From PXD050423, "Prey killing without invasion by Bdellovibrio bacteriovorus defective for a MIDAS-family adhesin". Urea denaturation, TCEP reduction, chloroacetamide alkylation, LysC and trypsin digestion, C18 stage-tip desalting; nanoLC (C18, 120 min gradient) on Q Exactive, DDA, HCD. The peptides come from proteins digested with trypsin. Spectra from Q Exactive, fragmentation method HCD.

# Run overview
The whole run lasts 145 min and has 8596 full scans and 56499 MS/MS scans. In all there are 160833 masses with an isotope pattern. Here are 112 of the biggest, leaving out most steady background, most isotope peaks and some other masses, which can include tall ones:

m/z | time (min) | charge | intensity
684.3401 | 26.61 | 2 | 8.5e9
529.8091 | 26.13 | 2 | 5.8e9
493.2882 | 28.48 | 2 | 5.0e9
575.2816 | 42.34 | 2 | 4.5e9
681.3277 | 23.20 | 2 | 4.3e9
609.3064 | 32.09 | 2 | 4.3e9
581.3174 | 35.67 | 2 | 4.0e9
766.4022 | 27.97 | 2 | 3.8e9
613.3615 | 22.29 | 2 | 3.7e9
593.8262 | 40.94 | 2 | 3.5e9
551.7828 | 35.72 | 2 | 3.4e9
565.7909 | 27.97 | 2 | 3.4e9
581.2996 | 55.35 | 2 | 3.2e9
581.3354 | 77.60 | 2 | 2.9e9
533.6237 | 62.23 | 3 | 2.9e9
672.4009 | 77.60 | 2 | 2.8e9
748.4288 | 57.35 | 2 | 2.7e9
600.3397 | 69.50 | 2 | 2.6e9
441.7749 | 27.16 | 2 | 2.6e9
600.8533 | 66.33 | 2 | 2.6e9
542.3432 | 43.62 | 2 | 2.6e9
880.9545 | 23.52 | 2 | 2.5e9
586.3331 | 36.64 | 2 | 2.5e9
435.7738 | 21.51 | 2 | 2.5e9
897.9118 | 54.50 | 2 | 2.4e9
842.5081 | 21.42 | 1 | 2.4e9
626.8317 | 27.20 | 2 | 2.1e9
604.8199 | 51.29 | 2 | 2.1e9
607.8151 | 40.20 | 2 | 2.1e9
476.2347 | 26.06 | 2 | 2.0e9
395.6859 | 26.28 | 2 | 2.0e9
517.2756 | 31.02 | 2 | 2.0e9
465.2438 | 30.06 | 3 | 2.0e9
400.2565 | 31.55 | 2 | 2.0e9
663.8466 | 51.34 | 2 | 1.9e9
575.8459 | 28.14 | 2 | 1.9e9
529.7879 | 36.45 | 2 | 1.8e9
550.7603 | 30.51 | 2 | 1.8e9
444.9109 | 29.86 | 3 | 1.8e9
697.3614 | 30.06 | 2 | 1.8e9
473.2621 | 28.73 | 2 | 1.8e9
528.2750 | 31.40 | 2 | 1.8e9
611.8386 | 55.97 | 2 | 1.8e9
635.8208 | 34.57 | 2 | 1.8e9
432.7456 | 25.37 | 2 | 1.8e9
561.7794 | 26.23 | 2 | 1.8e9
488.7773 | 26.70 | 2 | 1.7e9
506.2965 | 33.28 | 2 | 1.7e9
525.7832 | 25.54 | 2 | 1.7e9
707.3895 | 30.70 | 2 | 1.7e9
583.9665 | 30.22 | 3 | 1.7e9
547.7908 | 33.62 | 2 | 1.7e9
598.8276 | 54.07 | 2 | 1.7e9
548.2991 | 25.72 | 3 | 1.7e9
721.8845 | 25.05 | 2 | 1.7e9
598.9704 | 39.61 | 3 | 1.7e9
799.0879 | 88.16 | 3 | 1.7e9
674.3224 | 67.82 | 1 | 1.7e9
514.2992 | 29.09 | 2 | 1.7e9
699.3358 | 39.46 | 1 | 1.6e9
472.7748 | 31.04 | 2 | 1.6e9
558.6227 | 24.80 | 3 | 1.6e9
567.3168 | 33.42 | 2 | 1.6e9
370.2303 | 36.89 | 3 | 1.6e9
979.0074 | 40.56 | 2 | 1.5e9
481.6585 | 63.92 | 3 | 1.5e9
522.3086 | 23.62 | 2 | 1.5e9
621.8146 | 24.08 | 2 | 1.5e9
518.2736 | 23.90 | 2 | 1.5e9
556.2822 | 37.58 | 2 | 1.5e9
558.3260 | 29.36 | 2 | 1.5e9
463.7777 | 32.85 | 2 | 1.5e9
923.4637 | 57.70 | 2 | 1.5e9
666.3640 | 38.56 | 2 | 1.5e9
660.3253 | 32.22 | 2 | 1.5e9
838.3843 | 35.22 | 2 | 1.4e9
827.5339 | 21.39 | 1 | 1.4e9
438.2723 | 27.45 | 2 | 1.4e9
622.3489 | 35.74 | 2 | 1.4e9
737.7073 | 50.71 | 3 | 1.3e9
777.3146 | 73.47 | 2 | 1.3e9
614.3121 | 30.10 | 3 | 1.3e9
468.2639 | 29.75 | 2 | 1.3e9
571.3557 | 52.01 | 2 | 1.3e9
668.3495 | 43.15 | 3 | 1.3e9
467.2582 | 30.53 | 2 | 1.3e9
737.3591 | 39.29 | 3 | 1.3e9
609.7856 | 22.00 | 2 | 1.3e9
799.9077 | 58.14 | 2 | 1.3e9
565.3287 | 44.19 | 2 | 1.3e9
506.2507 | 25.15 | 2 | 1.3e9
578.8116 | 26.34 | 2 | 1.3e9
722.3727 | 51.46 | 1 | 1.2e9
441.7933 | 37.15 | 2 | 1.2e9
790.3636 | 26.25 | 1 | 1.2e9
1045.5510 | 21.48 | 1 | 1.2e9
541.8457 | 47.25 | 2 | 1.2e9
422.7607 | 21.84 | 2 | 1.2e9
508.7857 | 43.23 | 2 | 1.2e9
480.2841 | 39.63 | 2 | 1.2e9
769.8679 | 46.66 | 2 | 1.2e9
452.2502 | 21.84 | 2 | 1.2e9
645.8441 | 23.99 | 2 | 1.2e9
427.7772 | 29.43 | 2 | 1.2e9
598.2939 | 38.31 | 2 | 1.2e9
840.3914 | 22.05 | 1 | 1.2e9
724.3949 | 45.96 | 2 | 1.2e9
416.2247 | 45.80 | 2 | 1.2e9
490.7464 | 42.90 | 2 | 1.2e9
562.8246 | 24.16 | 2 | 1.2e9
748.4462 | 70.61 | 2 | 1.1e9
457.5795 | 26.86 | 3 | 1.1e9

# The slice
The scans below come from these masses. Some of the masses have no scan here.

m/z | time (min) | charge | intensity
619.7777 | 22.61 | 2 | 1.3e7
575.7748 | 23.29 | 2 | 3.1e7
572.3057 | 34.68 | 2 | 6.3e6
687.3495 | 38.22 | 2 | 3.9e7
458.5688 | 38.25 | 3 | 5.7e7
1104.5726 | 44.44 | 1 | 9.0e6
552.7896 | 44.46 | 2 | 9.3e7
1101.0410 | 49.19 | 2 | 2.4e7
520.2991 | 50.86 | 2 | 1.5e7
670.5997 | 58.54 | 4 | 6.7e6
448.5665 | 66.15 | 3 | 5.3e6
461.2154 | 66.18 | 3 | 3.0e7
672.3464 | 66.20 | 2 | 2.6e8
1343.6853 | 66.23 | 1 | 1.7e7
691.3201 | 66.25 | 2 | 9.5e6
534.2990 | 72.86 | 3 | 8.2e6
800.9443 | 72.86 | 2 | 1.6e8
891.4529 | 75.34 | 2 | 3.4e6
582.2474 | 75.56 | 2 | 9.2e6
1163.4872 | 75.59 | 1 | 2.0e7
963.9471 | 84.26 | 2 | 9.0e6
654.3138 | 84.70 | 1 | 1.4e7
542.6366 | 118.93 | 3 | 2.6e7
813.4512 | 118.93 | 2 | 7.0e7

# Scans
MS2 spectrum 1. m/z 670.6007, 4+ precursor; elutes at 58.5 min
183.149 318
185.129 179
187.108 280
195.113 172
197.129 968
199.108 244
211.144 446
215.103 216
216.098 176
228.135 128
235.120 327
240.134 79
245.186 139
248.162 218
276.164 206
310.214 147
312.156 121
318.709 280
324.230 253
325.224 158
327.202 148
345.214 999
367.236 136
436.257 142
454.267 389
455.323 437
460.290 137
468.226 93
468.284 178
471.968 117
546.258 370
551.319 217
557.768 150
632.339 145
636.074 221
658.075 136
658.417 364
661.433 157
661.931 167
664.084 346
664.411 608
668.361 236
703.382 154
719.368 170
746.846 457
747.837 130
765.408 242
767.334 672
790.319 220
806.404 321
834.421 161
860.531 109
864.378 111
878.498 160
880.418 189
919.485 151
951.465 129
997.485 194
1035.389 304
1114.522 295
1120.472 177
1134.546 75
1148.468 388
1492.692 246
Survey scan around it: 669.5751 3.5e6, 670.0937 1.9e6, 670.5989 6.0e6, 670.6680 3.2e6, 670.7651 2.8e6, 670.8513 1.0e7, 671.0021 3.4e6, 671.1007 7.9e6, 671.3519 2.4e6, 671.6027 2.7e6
Putative peptide: VDPVKEPIPVIPTC(+57.02)HYMMGGIPTK
Reliability: 99%
Assignments:
183.149 318 ?
185.129 179 ?
187.108 280 a2
195.113 172 ?
197.129 968 ?
199.108 244 ?
211.144 446 ?
215.103 216 b2
216.098 176 ?
228.135 128 int. GGI
235.120 327 ?
240.134 79 ?
245.186 139 ?
248.162 218 y2
276.164 206 ?
310.214 147 int. IPV
312.156 121 b3
318.709 280 ?
324.230 253 ?
325.224 158 int. PVK
327.202 148 y3-H2O
345.214 999 y3
367.236 136 ?
436.257 142 ?
454.267 389 int. PVKE
455.323 437 ?
460.290 137 ?
468.226 93 ?
468.284 178 int. KEPI
471.968 117 ?
546.258 370 ?
551.319 217 int. PVKEP
557.768 150 ?
632.339 145 ?
636.074 221 ?
658.075 136 ?
658.417 364 ?
661.433 157 ?
661.931 167 ?
664.084 346 ?
664.411 608 ?
668.361 236 b6
703.382 154 y7
719.368 170 ?
746.846 457 y13++
747.837 130 ?
765.408 242 b7
767.334 672 ?
790.319 220 ?
806.404 321 ?
834.421 161 y8
860.531 109 ?
864.378 111 ?
878.498 160 b8
880.418 189 ?
919.485 151 ?
951.465 129 ?
997.485 194 y9
1035.389 304 ?
1114.522 295 ?
1120.472 177 ?
1134.546 75 y10
1148.468 388 ?
1492.692 246 y13

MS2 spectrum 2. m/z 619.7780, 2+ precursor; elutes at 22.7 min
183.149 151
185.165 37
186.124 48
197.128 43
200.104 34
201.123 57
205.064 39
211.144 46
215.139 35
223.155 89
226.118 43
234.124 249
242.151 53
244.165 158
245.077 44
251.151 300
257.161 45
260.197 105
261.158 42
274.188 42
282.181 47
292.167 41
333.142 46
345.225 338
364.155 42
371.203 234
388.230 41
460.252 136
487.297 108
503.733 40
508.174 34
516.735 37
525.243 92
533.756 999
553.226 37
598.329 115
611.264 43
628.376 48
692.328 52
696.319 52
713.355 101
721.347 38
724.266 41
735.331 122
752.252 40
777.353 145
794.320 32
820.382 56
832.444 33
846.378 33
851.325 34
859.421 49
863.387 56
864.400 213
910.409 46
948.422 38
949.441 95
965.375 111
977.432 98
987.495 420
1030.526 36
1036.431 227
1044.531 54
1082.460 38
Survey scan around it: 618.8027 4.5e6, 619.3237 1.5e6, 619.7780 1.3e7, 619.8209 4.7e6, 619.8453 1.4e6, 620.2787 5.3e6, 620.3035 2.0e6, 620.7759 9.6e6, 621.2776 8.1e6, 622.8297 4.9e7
Putative peptide: GDWQNEVNVR with a sodium ion in place of a proton (+21.982 Da) (unlocalised)
Reliability: 40%
Next best: something unlisted 60%
Assignments:
183.149 151 ?
185.165 37 ?
186.124 48 ?
197.128 43 ?
200.104 34 ?
201.123 57 ?
205.064 39 ?
211.144 46 ?
215.139 35 ?
223.155 89 ?
226.118 43 ?
234.124 249 ?
242.151 53 ?
244.165 158 ?
245.077 44 ?
251.151 300 ?
257.161 45 y2-NH3
260.197 105 ?
261.158 42 ?
274.188 42 y2
282.181 47 ?
292.167 41 ?
333.142 46 ?
345.225 338 ?
364.155 42 ?
371.203 234 y3-NH3
388.230 41 y3
460.252 136 ?
487.297 108 y4
503.733 40 ?
508.174 34 ?
516.735 37 ?
525.243 92 ?
533.756 999 ?
553.226 37 ?
598.329 115 y5-H2O
611.264 43 precursor-NH3++
628.376 48 ?
692.328 52 ?
696.319 52 ?
713.355 101 y6-NH3
721.347 38 ?
724.266 41 a6
735.331 122 ?
752.252 40 b6
777.353 145 ?
794.320 32 ?
820.382 56 ?
832.444 33 ?
846.378 33 ?
851.325 34 b7
859.421 49 ?
863.387 56 ?
864.400 213 ?
910.409 46 ?
948.422 38 ?
949.441 95 ?
965.375 111 b8
977.432 98 ?
987.495 420 ?
1030.526 36 ?
1036.431 227 ?
1044.531 54 y8
1082.460 38 ?

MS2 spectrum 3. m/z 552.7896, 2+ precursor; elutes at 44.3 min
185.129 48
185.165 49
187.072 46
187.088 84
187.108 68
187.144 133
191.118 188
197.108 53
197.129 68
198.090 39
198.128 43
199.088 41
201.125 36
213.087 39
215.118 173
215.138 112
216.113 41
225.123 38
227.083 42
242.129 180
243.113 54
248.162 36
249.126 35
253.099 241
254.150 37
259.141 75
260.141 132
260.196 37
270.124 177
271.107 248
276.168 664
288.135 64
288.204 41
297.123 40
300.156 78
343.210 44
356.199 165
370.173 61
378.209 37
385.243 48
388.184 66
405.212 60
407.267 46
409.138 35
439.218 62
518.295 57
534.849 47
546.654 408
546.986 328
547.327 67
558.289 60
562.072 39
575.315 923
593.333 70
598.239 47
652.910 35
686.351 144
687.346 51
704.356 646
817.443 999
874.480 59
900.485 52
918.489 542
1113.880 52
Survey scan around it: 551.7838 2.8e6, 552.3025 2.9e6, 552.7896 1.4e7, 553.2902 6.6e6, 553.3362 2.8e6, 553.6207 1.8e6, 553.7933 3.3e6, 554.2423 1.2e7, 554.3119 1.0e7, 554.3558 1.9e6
Putative peptide: WTLEGIETR
Reliability: 99%
Assignments:
185.129 48 ?
185.165 49 ?
187.072 46 int. EG
187.088 84 ?
187.108 68 ?
187.144 133 int. TL-CO
191.118 188 ?
197.108 53 ?
197.129 68 int. TL-H2O
198.090 39 ?
198.128 43 ?
199.088 41 ?
201.125 36 ?
213.087 39 ?
215.118 173 ?
215.138 112 int. TL
216.113 41 ?
225.123 38 ?
227.083 42 ?
242.129 180 ?
243.113 54 ?
248.162 36 ?
249.126 35 ?
253.099 241 ?
254.150 37 ?
259.141 75 y2-NH3
260.141 132 a2
260.196 37 ?
270.124 177 b2-H2O
271.107 248 ?
276.168 664 y2
288.135 64 b2
288.204 41 ?
297.123 40 ?
300.156 78 int. LEG
343.210 44 ?
356.199 165 ?
370.173 61 ?
378.209 37 ?
385.243 48 ?
388.184 66 y3-NH3
405.212 60 y3
407.267 46 ?
409.138 35 ?
439.218 62 ?
518.295 57 y4
534.849 47 ?
546.654 408 ?
546.986 328 ?
547.327 67 ?
558.289 60 y5-NH3
562.072 39 ?
575.315 923 y5
593.333 70 ?
598.239 47 ?
652.910 35 ?
686.351 144 y6-H2O
687.346 51 ?
704.356 646 y6
817.443 999 y7
874.480 59 ?
900.485 52 y8-H2O
918.489 542 y8
1113.880 52 ?

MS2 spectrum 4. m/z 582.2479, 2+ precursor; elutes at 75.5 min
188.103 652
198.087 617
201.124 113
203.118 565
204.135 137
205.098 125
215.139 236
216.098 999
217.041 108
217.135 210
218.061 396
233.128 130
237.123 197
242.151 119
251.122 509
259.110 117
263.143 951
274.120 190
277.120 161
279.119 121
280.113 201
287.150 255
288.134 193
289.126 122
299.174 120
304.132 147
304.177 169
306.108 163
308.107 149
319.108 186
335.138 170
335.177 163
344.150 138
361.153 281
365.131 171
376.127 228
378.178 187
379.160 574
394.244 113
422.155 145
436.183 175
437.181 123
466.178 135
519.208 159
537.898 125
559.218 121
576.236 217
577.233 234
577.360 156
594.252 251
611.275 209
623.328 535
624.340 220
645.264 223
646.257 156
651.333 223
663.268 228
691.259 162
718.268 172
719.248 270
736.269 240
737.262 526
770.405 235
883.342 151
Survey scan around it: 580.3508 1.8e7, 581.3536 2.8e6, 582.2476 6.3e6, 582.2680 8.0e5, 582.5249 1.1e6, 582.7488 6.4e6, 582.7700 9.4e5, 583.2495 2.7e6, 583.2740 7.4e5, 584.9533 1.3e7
Putative peptide: NTYGTGC(+57.02)FML
Reliability: 98%
Assignments:
188.103 652 a2
198.087 617 b2-H2O
201.124 113 ?
203.118 565 ?
204.135 137 ?
205.098 125 ?
215.139 236 ?
216.098 999 b2
217.041 108 ?
217.135 210 ?
218.061 396 ?
233.128 130 ?
237.123 197 ?
242.151 119 ?
251.122 509 ?
259.110 117 ?
263.143 951 y2
274.120 190 ?
277.120 161 ?
279.119 121 ?
280.113 201 ?
287.150 255 ?
288.134 193 ?
289.126 122 ?
299.174 120 ?
304.132 147 ?
304.177 169 ?
306.108 163 ?
308.107 149 ?
319.108 186 int. TGC(+57.02)
335.138 170 ?
335.177 163 ?
344.150 138 ?
361.153 281 b3-H2O
365.131 171 int. GC(+57.02)F
376.127 228 int. GTGC(+57.02)
378.178 187 ?
379.160 574 b3
394.244 113 ?
422.155 145 ?
436.183 175 b4
437.181 123 ?
466.178 135 int. TGC(+57.02)F
519.208 159 ?
537.898 125 ?
559.218 121 ?
576.236 217 b6-H2O
577.233 234 b6-NH3
577.360 156 ?
594.252 251 b6
611.275 209 ?
623.328 535 ?
624.340 220 ?
645.264 223 ?
646.257 156 ?
651.333 223 ?
663.268 228 ?
691.259 162 ?
718.268 172 ?
719.248 270 ?
736.269 240 b7-H2O
737.262 526 b7-NH3
770.405 235 ?
883.342 151 b8-H2O

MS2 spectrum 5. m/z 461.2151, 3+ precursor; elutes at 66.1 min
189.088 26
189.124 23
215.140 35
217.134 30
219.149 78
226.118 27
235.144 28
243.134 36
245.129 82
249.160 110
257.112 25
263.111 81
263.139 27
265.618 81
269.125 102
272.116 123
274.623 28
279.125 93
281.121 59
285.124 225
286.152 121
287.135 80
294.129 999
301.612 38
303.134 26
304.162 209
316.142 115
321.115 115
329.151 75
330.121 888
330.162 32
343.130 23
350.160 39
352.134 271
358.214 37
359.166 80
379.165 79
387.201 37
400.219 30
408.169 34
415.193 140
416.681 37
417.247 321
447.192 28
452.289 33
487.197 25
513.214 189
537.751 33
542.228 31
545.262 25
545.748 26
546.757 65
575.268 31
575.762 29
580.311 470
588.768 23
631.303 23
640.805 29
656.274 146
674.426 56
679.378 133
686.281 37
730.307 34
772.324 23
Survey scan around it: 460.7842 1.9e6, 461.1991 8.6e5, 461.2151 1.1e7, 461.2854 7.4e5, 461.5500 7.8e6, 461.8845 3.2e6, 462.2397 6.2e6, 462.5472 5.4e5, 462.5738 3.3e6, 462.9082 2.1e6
Putative peptide: TSTFLDVYIER, carrying a calcium ion in place of two protons (+37.947 Da) at an undetermined site
Reliability: 90%
Assignments:
189.088 26 b2
189.124 23 ?
215.140 35 ?
217.134 30 ?
219.149 78 ?
226.118 27 ?
235.144 28 ?
243.134 36 ?
245.129 82 ?
249.160 110 ?
257.112 25 ?
263.111 81 ?
263.139 27 ?
265.618 81 ?
269.125 102 ?
272.116 123 ?
274.623 28 ?
279.125 93 ?
281.121 59 ?
285.124 225 ?
286.152 121 y2-H2O
287.135 80 y2-NH3
294.129 999 ?
301.612 38 ?
303.134 26 ?
304.162 209 y2
316.142 115 ?
321.115 115 ?
329.151 75 ?
330.121 888 ?
330.162 32 ?
343.130 23 ?
350.160 39 ?
352.134 271 ?
358.214 37 ?
359.166 80 ?
379.165 79 ?
387.201 37 ?
400.219 30 y3-NH3
408.169 34 y6-NH3++
415.193 140 ?
416.681 37 y6++
417.247 321 y3
447.192 28 ?
452.289 33 ?
487.197 25 ?
513.214 189 ?
537.751 33 y8-H2O++
542.228 31 ?
545.262 25 ?
545.748 26 ?
546.757 65 y8++
575.268 31 ?
575.762 29 ?
580.311 470 y4
588.768 23 y9-NH3++
631.303 23 ?
640.805 29 ?
656.274 146 ?
674.426 56 ?
679.378 133 y5
686.281 37 ?
730.307 34 ?
772.324 23 ?

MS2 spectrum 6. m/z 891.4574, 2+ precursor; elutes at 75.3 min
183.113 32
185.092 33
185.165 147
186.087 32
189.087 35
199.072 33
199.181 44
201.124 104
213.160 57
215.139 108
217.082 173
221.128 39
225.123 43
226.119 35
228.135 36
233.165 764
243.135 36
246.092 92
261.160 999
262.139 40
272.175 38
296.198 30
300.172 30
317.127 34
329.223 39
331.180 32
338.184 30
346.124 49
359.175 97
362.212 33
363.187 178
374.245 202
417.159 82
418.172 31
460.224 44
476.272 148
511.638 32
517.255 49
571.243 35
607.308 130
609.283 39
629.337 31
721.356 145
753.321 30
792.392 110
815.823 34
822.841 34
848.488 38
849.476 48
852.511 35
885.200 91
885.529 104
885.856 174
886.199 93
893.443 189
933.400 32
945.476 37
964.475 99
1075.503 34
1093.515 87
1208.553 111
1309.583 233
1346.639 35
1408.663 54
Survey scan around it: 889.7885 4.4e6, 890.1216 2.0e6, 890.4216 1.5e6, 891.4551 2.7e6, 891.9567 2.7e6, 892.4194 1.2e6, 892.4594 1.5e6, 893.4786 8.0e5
Putative peptide: FLIVTDEATANMLTDK
Reliability: 99%
Assignments:
183.113 32 int. VT-H2O
185.092 33 ?
185.165 147 int. IV-CO
186.087 32 int. AN
189.087 35 int. TD-CO
199.072 33 int. TD-H2O
199.181 44 ?
201.124 104 int. VT
213.160 57 int. IV
215.139 108 int. LT
217.082 173 int. TD
221.128 39 ?
225.123 43 ?
226.119 35 ?
228.135 36 ?
233.165 764 a2
243.135 36 ?
246.092 92 int. NM
261.160 999 b2
262.139 40 y2
272.175 38 ?
296.198 30 ?
300.172 30 ?
317.127 34 int. ANM
329.223 39 ?
331.180 32 ?
338.184 30 ?
346.124 49 int. TDE
359.175 97 int. NML
362.212 33 ?
363.187 178 y3
374.245 202 b3
417.159 82 int. TDEA
418.172 31 int. TANM
460.224 44 int. NMLT
476.272 148 y4
511.638 32 ?
517.255 49 ?
571.243 35 ?
607.308 130 y5
609.283 39 ?
629.337 31 ?
721.356 145 y6
753.321 30 ?
792.392 110 y7
815.823 34 ?
822.841 34 ?
848.488 38 ?
849.476 48 ?
852.511 35 ?
885.200 91 ?
885.529 104 ?
885.856 174 ?
886.199 93 ?
893.443 189 y8
933.400 32 ?
945.476 37 ?
964.475 99 y9
1075.503 34 y10-H2O
1093.515 87 y10
1208.553 111 y11
1309.583 233 y12
1346.639 35 ?
1408.663 54 y13

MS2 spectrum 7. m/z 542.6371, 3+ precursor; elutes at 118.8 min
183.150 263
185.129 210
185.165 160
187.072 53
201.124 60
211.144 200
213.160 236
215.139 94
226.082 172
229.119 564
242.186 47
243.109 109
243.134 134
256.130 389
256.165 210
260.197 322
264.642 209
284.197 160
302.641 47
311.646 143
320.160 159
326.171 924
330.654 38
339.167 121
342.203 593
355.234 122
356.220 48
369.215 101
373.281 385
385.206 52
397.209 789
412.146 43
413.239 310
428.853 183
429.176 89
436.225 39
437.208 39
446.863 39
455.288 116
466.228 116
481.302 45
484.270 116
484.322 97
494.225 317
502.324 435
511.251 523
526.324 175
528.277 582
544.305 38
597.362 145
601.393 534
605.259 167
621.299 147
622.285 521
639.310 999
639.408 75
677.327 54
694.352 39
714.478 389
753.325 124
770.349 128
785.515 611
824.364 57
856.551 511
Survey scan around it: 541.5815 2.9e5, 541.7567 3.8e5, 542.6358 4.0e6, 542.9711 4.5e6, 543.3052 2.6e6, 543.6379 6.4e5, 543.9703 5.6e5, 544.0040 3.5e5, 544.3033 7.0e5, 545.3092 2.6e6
Putative peptide: PLDANQMAALVELLK
Reliability: 99%
Assignments:
183.150 263 a2
185.129 210 int. AL
185.165 160 int. LV-CO
187.072 53 int. DA
201.124 60 int. LD-CO
211.144 200 b2
213.160 236 int. LV
215.139 94 int. EL-CO
226.082 172 ?
229.119 564 int. LD
242.186 47 y2-H2O
243.109 109 int. NQ
243.134 134 int. EL
256.130 389 ?
256.165 210 int. AAL
260.197 322 y2
264.642 209 ?
284.197 160 int. ALV
302.641 47 ?
311.646 143 ?
320.160 159 ?
326.171 924 b3
330.654 38 ?
339.167 121 ?
342.203 593 int. LVE
355.234 122 int. AALV
356.220 48 int. ELL
369.215 101 a4
373.281 385 y3
385.206 52 ?
397.209 789 b4
412.146 43 ?
413.239 310 int. ALVE
428.853 183 ?
429.176 89 int. DANQ
436.225 39 ?
437.208 39 ?
446.863 39 ?
455.288 116 int. LVEL
466.228 116 ?
481.302 45 ?
484.270 116 ?
484.322 97 ?
494.225 317 b5-NH3
502.324 435 y4
511.251 523 b5
526.324 175 ?
528.277 582 ?
544.305 38 ?
597.362 145 ?
601.393 534 y5
605.259 167 ?
621.299 147 b6-H2O
622.285 521 b6-NH3
639.310 999 b6
639.408 75 ?
677.327 54 ?
694.352 39 ?
714.478 389 y6
753.325 124 b7-NH3
770.349 128 b7
785.515 611 y7
824.364 57 b8-NH3
856.551 511 y8

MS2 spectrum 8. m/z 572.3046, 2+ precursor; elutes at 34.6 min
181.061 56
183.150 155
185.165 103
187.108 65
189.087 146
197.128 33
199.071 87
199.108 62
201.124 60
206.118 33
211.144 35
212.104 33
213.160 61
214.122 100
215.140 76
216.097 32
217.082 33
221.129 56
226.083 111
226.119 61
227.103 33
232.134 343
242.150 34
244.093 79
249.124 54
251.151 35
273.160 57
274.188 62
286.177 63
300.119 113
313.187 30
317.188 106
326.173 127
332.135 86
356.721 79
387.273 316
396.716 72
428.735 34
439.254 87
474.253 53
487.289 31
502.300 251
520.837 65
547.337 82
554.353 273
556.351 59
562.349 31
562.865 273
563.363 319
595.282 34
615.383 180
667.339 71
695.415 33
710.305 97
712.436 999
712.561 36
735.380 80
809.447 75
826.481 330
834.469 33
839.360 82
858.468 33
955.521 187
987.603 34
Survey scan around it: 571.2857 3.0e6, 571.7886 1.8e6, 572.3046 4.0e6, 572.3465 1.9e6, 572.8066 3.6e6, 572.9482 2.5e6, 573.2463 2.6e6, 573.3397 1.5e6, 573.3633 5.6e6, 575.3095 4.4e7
Putative peptide: TSENPIDLVR
Reliability: 99%
Assignments:
181.061 56 ?
183.150 155 ?
185.165 103 ?
187.108 65 ?
189.087 146 b2
197.128 33 ?
199.071 87 ?
199.108 62 ?
201.124 60 ?
206.118 33 ?
211.144 35 ?
212.104 33 ?
213.160 61 ?
214.122 100 ?
215.140 76 ?
216.097 32 ?
217.082 33 ?
221.129 56 ?
226.083 111 ?
226.119 61 ?
227.103 33 ?
232.134 343 ?
242.150 34 ?
244.093 79 ?
249.124 54 ?
251.151 35 ?
273.160 57 ?
274.188 62 y2
286.177 63 ?
300.119 113 b3-H2O
313.187 30 ?
317.188 106 ?
326.173 127 int. PID
332.135 86 ?
356.721 79 y6++
387.273 316 y3
396.716 72 ?
428.735 34 ?
439.254 87 int. PIDL
474.253 53 ?
487.289 31 ?
502.300 251 y4
520.837 65 ?
547.337 82 ?
554.353 273 ?
556.351 59 ?
562.349 31 ?
562.865 273 ?
563.363 319 ?
595.282 34 ?
615.383 180 y5
667.339 71 ?
695.415 33 y6-NH3
710.305 97 ?
712.436 999 y6
712.561 36 ?
735.380 80 ?
809.447 75 y7-NH3
826.481 330 y7
834.469 33 ?
839.360 82 ?
858.468 33 ?
955.521 187 y8
987.603 34 ?

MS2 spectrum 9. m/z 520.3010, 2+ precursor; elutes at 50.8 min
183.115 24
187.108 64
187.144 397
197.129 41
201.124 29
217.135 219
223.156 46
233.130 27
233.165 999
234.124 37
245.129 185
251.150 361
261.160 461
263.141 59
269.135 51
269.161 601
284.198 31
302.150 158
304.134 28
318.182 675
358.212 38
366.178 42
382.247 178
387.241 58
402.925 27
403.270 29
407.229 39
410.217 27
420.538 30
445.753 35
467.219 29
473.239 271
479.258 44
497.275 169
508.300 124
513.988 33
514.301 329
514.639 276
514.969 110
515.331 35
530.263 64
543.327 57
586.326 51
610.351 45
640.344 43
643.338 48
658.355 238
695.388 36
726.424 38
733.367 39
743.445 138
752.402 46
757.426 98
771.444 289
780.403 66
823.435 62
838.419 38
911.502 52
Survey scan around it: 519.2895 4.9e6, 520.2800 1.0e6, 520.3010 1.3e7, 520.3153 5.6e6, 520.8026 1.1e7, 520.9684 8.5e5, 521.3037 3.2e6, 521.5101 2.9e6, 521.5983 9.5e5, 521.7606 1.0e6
Putative peptide: KGPFIDLHL
Reliability: 99%
Assignments:
183.115 24 ?
187.108 64 ?
187.144 397 ?
197.129 41 ?
201.124 29 ?
217.135 219 ?
223.156 46 ?
233.130 27 ?
233.165 999 ?
234.124 37 ?
245.129 185 ?
251.150 361 y2-H2O
261.160 461 ?
263.141 59 ?
269.135 51 ?
269.161 601 y2
284.198 31 ?
302.150 158 int. GPF
304.134 28 ?
318.182 675 ?
358.212 38 int. PFI
366.178 42 int. DLH
382.247 178 y3
387.241 58 ?
402.925 27 ?
403.270 29 ?
407.229 39 ?
410.217 27 ?
420.538 30 ?
445.753 35 b8-H2O++
467.219 29 ?
473.239 271 int. PFID
479.258 44 y4-H2O
497.275 169 y4
508.300 124 ?
513.988 33 ?
514.301 329 ?
514.639 276 ?
514.969 110 ?
515.331 35 a5
530.263 64 ?
543.327 57 b5
586.326 51 int. PFIDL
610.351 45 y5
640.344 43 b6-H2O
643.338 48 ?
658.355 238 b6
695.388 36 ?
726.424 38 ?
733.367 39 ?
743.445 138 a7
752.402 46 ?
757.426 98 y6
771.444 289 b7
780.403 66 ?
823.435 62 ?
838.419 38 ?
911.502 52 y8

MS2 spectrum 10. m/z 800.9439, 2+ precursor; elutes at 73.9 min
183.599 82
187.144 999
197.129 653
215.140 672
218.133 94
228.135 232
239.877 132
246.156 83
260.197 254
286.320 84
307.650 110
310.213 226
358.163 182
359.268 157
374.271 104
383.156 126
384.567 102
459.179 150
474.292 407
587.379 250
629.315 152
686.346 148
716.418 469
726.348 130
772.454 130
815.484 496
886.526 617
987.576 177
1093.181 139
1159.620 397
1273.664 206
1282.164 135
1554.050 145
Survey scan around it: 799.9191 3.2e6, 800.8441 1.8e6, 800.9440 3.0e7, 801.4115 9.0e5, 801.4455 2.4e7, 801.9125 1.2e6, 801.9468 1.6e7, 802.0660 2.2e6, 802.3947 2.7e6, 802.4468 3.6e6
Putative peptide: LTLNGDTAVELDVLK
Reliability: 99%
Assignments:
183.599 82 ?
187.144 999 a2
197.129 653 b2-H2O
215.140 672 b2
218.133 94 ?
228.135 232 int. LN
239.877 132 ?
246.156 83 ?
260.197 254 y2
286.320 84 ?
307.650 110 ?
310.213 226 b3-H2O
358.163 182 int. ELD
359.268 157 y3
374.271 104 ?
383.156 126 ?
384.567 102 ?
459.179 150 ?
474.292 407 y4
587.379 250 y5
629.315 152 ?
686.346 148 ?
716.418 469 y6
726.348 130 ?
772.454 130 ?
815.484 496 y7
886.526 617 y8
987.576 177 y9
1093.181 139 ?
1159.620 397 y11
1273.664 206 y12
1282.164 135 ?
1554.050 145 ?

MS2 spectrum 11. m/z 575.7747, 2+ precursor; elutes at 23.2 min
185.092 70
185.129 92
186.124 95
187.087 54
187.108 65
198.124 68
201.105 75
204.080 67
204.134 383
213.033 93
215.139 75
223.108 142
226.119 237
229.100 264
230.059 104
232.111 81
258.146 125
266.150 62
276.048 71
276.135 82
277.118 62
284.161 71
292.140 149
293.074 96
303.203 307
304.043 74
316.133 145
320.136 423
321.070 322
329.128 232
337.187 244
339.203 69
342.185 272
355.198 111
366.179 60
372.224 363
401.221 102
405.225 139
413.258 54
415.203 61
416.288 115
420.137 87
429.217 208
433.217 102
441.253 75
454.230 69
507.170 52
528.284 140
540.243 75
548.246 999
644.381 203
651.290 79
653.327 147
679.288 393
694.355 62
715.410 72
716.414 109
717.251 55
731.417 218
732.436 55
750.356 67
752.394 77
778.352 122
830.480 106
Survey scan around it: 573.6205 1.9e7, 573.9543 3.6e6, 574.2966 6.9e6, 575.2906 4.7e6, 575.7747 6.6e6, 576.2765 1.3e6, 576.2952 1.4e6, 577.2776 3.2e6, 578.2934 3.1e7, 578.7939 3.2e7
Putative peptide: C(+57.02)C(+57.02)VSPMIVGK
Reliability: 99%
Assignments:
185.092 70 ?
185.129 92 ?
186.124 95 y2-H2O
187.087 54 ?
187.108 65 y2-NH3
198.124 68 ?
201.105 75 ?
204.080 67 ?
204.134 383 y2
213.033 93 ?
215.139 75 ?
223.108 142 ?
226.119 237 ?
229.100 264 ?
230.059 104 ?
232.111 81 ?
258.146 125 ?
266.150 62 int. VSP-H2O
276.048 71 ?
276.135 82 ?
277.118 62 ?
284.161 71 int. VSP
292.140 149 ?
293.074 96 a2
303.203 307 y3
304.043 74 ?
316.133 145 int. SPM
320.136 423 ?
321.070 322 b2
329.128 232 ?
337.187 244 ?
339.203 69 ?
342.185 272 int. PMI
355.198 111 ?
366.179 60 ?
372.224 363 ?
401.221 102 int. MIVG
405.225 139 ?
413.258 54 ?
415.203 61 int. VSPM
416.288 115 y4
420.137 87 b3
429.217 208 int. SPMI
433.217 102 ?
441.253 75 int. PMIV
454.230 69 ?
507.170 52 b4
528.284 140 ?
540.243 75 ?
548.246 999 ?
644.381 203 y6
651.290 79 ?
653.327 147 ?
679.288 393 ?
694.355 62 ?
715.410 72 ?
716.414 109 ?
717.251 55 b6-H2O
731.417 218 y7
732.436 55 ?
750.356 67 ?
752.394 77 ?
778.352 122 ?
830.480 106 y8

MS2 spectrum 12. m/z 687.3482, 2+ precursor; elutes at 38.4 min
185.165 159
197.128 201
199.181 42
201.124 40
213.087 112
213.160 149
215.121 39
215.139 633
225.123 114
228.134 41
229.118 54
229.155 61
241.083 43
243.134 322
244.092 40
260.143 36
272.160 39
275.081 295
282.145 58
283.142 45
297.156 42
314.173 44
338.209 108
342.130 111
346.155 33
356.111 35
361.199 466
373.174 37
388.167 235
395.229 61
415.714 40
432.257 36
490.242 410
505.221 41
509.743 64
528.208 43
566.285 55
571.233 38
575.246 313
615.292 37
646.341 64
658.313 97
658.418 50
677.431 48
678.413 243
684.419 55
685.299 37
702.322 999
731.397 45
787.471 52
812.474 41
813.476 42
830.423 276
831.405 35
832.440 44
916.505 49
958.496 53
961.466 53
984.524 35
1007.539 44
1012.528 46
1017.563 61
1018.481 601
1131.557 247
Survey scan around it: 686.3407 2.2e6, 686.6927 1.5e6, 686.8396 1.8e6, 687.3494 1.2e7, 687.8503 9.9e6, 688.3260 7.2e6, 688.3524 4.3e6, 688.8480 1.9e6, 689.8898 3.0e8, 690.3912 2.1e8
Putative peptide: ELLGMKPDEWR
Reliability: 99%
Assignments:
185.165 159 ?
197.128 201 ?
199.181 42 ?
201.124 40 ?
213.087 112 int. PD
213.160 149 ?
215.121 39 ?
215.139 633 a2
225.123 114 b2-H2O
228.134 41 ?
229.118 54 ?
229.155 61 ?
241.083 43 ?
243.134 322 b2
244.092 40 ?
260.143 36 int. MK
272.160 39 ?
275.081 295 ?
282.145 58 ?
283.142 45 ?
297.156 42 ?
314.173 44 ?
338.209 108 b3-H2O
342.130 111 int. PDE
346.155 33 ?
356.111 35 ?
361.199 466 y2
373.174 37 ?
388.167 235 ?
395.229 61 b4-H2O
415.714 40 y6++
432.257 36 ?
490.242 410 y3
505.221 41 ?
509.743 64 y8++
528.208 43 int. PDEW
566.285 55 y9++
571.233 38 ?
575.246 313 ?
615.292 37 ?
646.341 64 ?
658.313 97 ?
658.418 50 ?
677.431 48 ?
678.413 243 ?
684.419 55 ?
685.299 37 y5-NH3
702.322 999 y5
731.397 45 ?
787.471 52 ?
812.474 41 ?
813.476 42 ?
830.423 276 y6
831.405 35 ?
832.440 44 ?
916.505 49 ?
958.496 53 ?
961.466 53 y7
984.524 35 ?
1007.539 44 ?
1012.528 46 ?
1017.563 61 ?
1018.481 601 y8
1131.557 247 y9

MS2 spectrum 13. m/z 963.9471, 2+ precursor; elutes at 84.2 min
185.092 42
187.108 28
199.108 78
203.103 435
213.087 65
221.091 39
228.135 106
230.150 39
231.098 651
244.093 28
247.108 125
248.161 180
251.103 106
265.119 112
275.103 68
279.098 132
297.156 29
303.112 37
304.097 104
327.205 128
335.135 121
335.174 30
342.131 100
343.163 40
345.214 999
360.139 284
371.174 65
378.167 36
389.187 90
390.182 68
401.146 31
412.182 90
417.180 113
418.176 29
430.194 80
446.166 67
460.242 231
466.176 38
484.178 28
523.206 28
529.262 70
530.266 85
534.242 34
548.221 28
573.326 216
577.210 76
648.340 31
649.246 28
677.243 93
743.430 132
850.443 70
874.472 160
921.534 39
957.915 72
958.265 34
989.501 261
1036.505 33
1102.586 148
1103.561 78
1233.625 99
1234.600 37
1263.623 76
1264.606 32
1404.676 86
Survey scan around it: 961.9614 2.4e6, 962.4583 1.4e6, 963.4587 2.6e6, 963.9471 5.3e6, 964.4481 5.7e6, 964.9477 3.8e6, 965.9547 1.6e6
Putative peptide: TEEYGNMIDMGILDPTK
Reliability: 99%
Assignments:
185.092 42 ?
187.108 28 ?
199.108 78 int. PT
203.103 435 a2
213.087 65 b2-H2O
221.091 39 int. YG
228.135 106 ?
230.150 39 y2-H2O
231.098 651 b2
244.093 28 ?
247.108 125 ?
248.161 180 y2
251.103 106 ?
265.119 112 ?
275.103 68 ?
279.098 132 ?
297.156 29 ?
303.112 37 int. GNM
304.097 104 int. DMG
327.205 128 y3-H2O
335.135 121 int. YGN
335.174 30 ?
342.131 100 b3-H2O
343.163 40 ?
345.214 999 y3
360.139 284 b3
371.174 65 ?
378.167 36 ?
389.187 90 ?
390.182 68 ?
401.146 31 ?
412.182 90 ?
417.180 113 int. IDMG
418.176 29 ?
430.194 80 ?
446.166 67 ?
460.242 231 y4
466.176 38 int. YGNM
484.178 28 ?
523.206 28 b4
529.262 70 ?
530.266 85 ?
534.242 34 ?
548.221 28 ?
573.326 216 y5
577.210 76 ?
648.340 31 ?
649.246 28 ?
677.243 93 b6-NH3
743.430 132 y7
850.443 70 ?
874.472 160 y8
921.534 39 ?
957.915 72 ?
958.265 34 ?
989.501 261 y9
1036.505 33 ?
1102.586 148 y10
1103.561 78 ?
1233.625 99 y11
1234.600 37 ?
1263.623 76 ?
1264.606 32 ?
1404.676 86 ?

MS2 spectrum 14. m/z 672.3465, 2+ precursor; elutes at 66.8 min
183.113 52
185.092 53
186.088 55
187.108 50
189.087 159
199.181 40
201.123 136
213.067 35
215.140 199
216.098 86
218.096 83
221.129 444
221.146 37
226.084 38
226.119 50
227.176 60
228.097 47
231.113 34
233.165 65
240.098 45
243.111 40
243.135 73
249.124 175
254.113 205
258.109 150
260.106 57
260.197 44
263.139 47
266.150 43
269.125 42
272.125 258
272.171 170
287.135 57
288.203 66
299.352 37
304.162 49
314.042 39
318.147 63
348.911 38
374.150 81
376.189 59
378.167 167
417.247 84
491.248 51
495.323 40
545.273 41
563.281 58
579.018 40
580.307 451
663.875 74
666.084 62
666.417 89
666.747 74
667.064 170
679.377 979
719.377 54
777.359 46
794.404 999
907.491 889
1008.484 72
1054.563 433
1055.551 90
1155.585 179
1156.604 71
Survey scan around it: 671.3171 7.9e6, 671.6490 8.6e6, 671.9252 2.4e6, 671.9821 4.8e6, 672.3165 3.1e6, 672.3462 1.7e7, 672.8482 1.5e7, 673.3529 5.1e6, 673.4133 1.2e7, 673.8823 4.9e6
Compared with scan 5, this peptide measures about 37.95 Da lighter. Shared peaks include that scan's b2, y2, y3, y4 and y5.
Putative peptide: TSTFLDVYIER
Reliability: 99%
Assignments:
183.113 52 ?
185.092 53 ?
186.088 55 ?
187.108 50 ?
189.087 159 b2
199.181 40 ?
201.123 136 ?
213.067 35 ?
215.140 199 int. IE-CO
216.098 86 ?
218.096 83 ?
221.129 444 int. TF-CO
221.146 37 ?
226.084 38 ?
226.119 50 ?
227.176 60 ?
228.097 47 ?
231.113 34 int. TF-H2O
233.165 65 ?
240.098 45 ?
243.111 40 ?
243.135 73 int. IE
249.124 175 int. TF
254.113 205 ?
258.109 150 ?
260.106 57 ?
260.197 44 ?
263.139 47 int. VY
266.150 43 ?
269.125 42 ?
272.125 258 b3-H2O
272.171 170 ?
287.135 57 y2-NH3
288.203 66 ?
299.352 37 ?
304.162 49 y2
314.042 39 ?
318.147 63 ?
348.911 38 ?
374.150 81 ?
376.189 59 int. FLD
378.167 167 int. DVY
417.247 84 y3
491.248 51 int. LDVY
495.323 40 ?
545.273 41 ?
563.281 58 y4-NH3
579.018 40 ?
580.307 451 y4
663.875 74 ?
666.084 62 ?
666.417 89 ?
666.747 74 ?
667.064 170 ?
679.377 979 y5
719.377 54 ?
777.359 46 ?
794.404 999 y6
907.491 889 y7
1008.484 72 ?
1054.563 433 y8
1055.551 90 ?
1155.585 179 ?
1156.604 71 ?

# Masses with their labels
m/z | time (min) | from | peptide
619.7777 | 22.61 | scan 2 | GDWQNEVNVR with a sodium ion in place of a proton (+21.982 Da); the site is not settled (only a guess)
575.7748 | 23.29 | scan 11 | C(+57.02)C(+57.02)VSPMIVGK
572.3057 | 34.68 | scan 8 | TSENPIDLVR
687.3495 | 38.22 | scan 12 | ELLGMKPDEWR
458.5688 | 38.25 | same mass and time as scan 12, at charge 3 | ELLGMKPDEWR
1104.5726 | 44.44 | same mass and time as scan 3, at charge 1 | WTLEGIETR
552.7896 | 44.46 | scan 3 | WTLEGIETR
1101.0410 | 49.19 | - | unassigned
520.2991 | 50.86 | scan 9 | KGPFIDLHL
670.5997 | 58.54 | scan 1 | VDPVKEPIPVIPTC(+57.02)HYMMGGIPTK
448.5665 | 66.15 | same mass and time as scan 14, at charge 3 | TSTFLDVYIER
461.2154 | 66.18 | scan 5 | TSTFLDVYIER with a calcium ion in place of two protons (+37.947 Da) (unlocalised)
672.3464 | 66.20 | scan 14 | TSTFLDVYIER
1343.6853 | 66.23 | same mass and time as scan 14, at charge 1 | TSTFLDVYIER
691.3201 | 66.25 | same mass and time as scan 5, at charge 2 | TSTFLDVYIER, carrying a calcium ion in place of two protons (+37.947 Da) at an undetermined site
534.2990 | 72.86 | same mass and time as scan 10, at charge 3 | LTLNGDTAVELDVLK
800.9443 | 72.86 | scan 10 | LTLNGDTAVELDVLK
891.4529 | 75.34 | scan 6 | FLIVTDEATANMLTDK
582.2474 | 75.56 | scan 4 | NTYGTGC(+57.02)FML
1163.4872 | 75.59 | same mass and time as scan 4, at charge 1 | NTYGTGC(+57.02)FML
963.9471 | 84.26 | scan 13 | TEEYGNMIDMGILDPTK
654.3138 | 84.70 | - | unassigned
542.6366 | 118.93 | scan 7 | PLDANQMAALVELLK
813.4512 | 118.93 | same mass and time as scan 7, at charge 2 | PLDANQMAALVELLK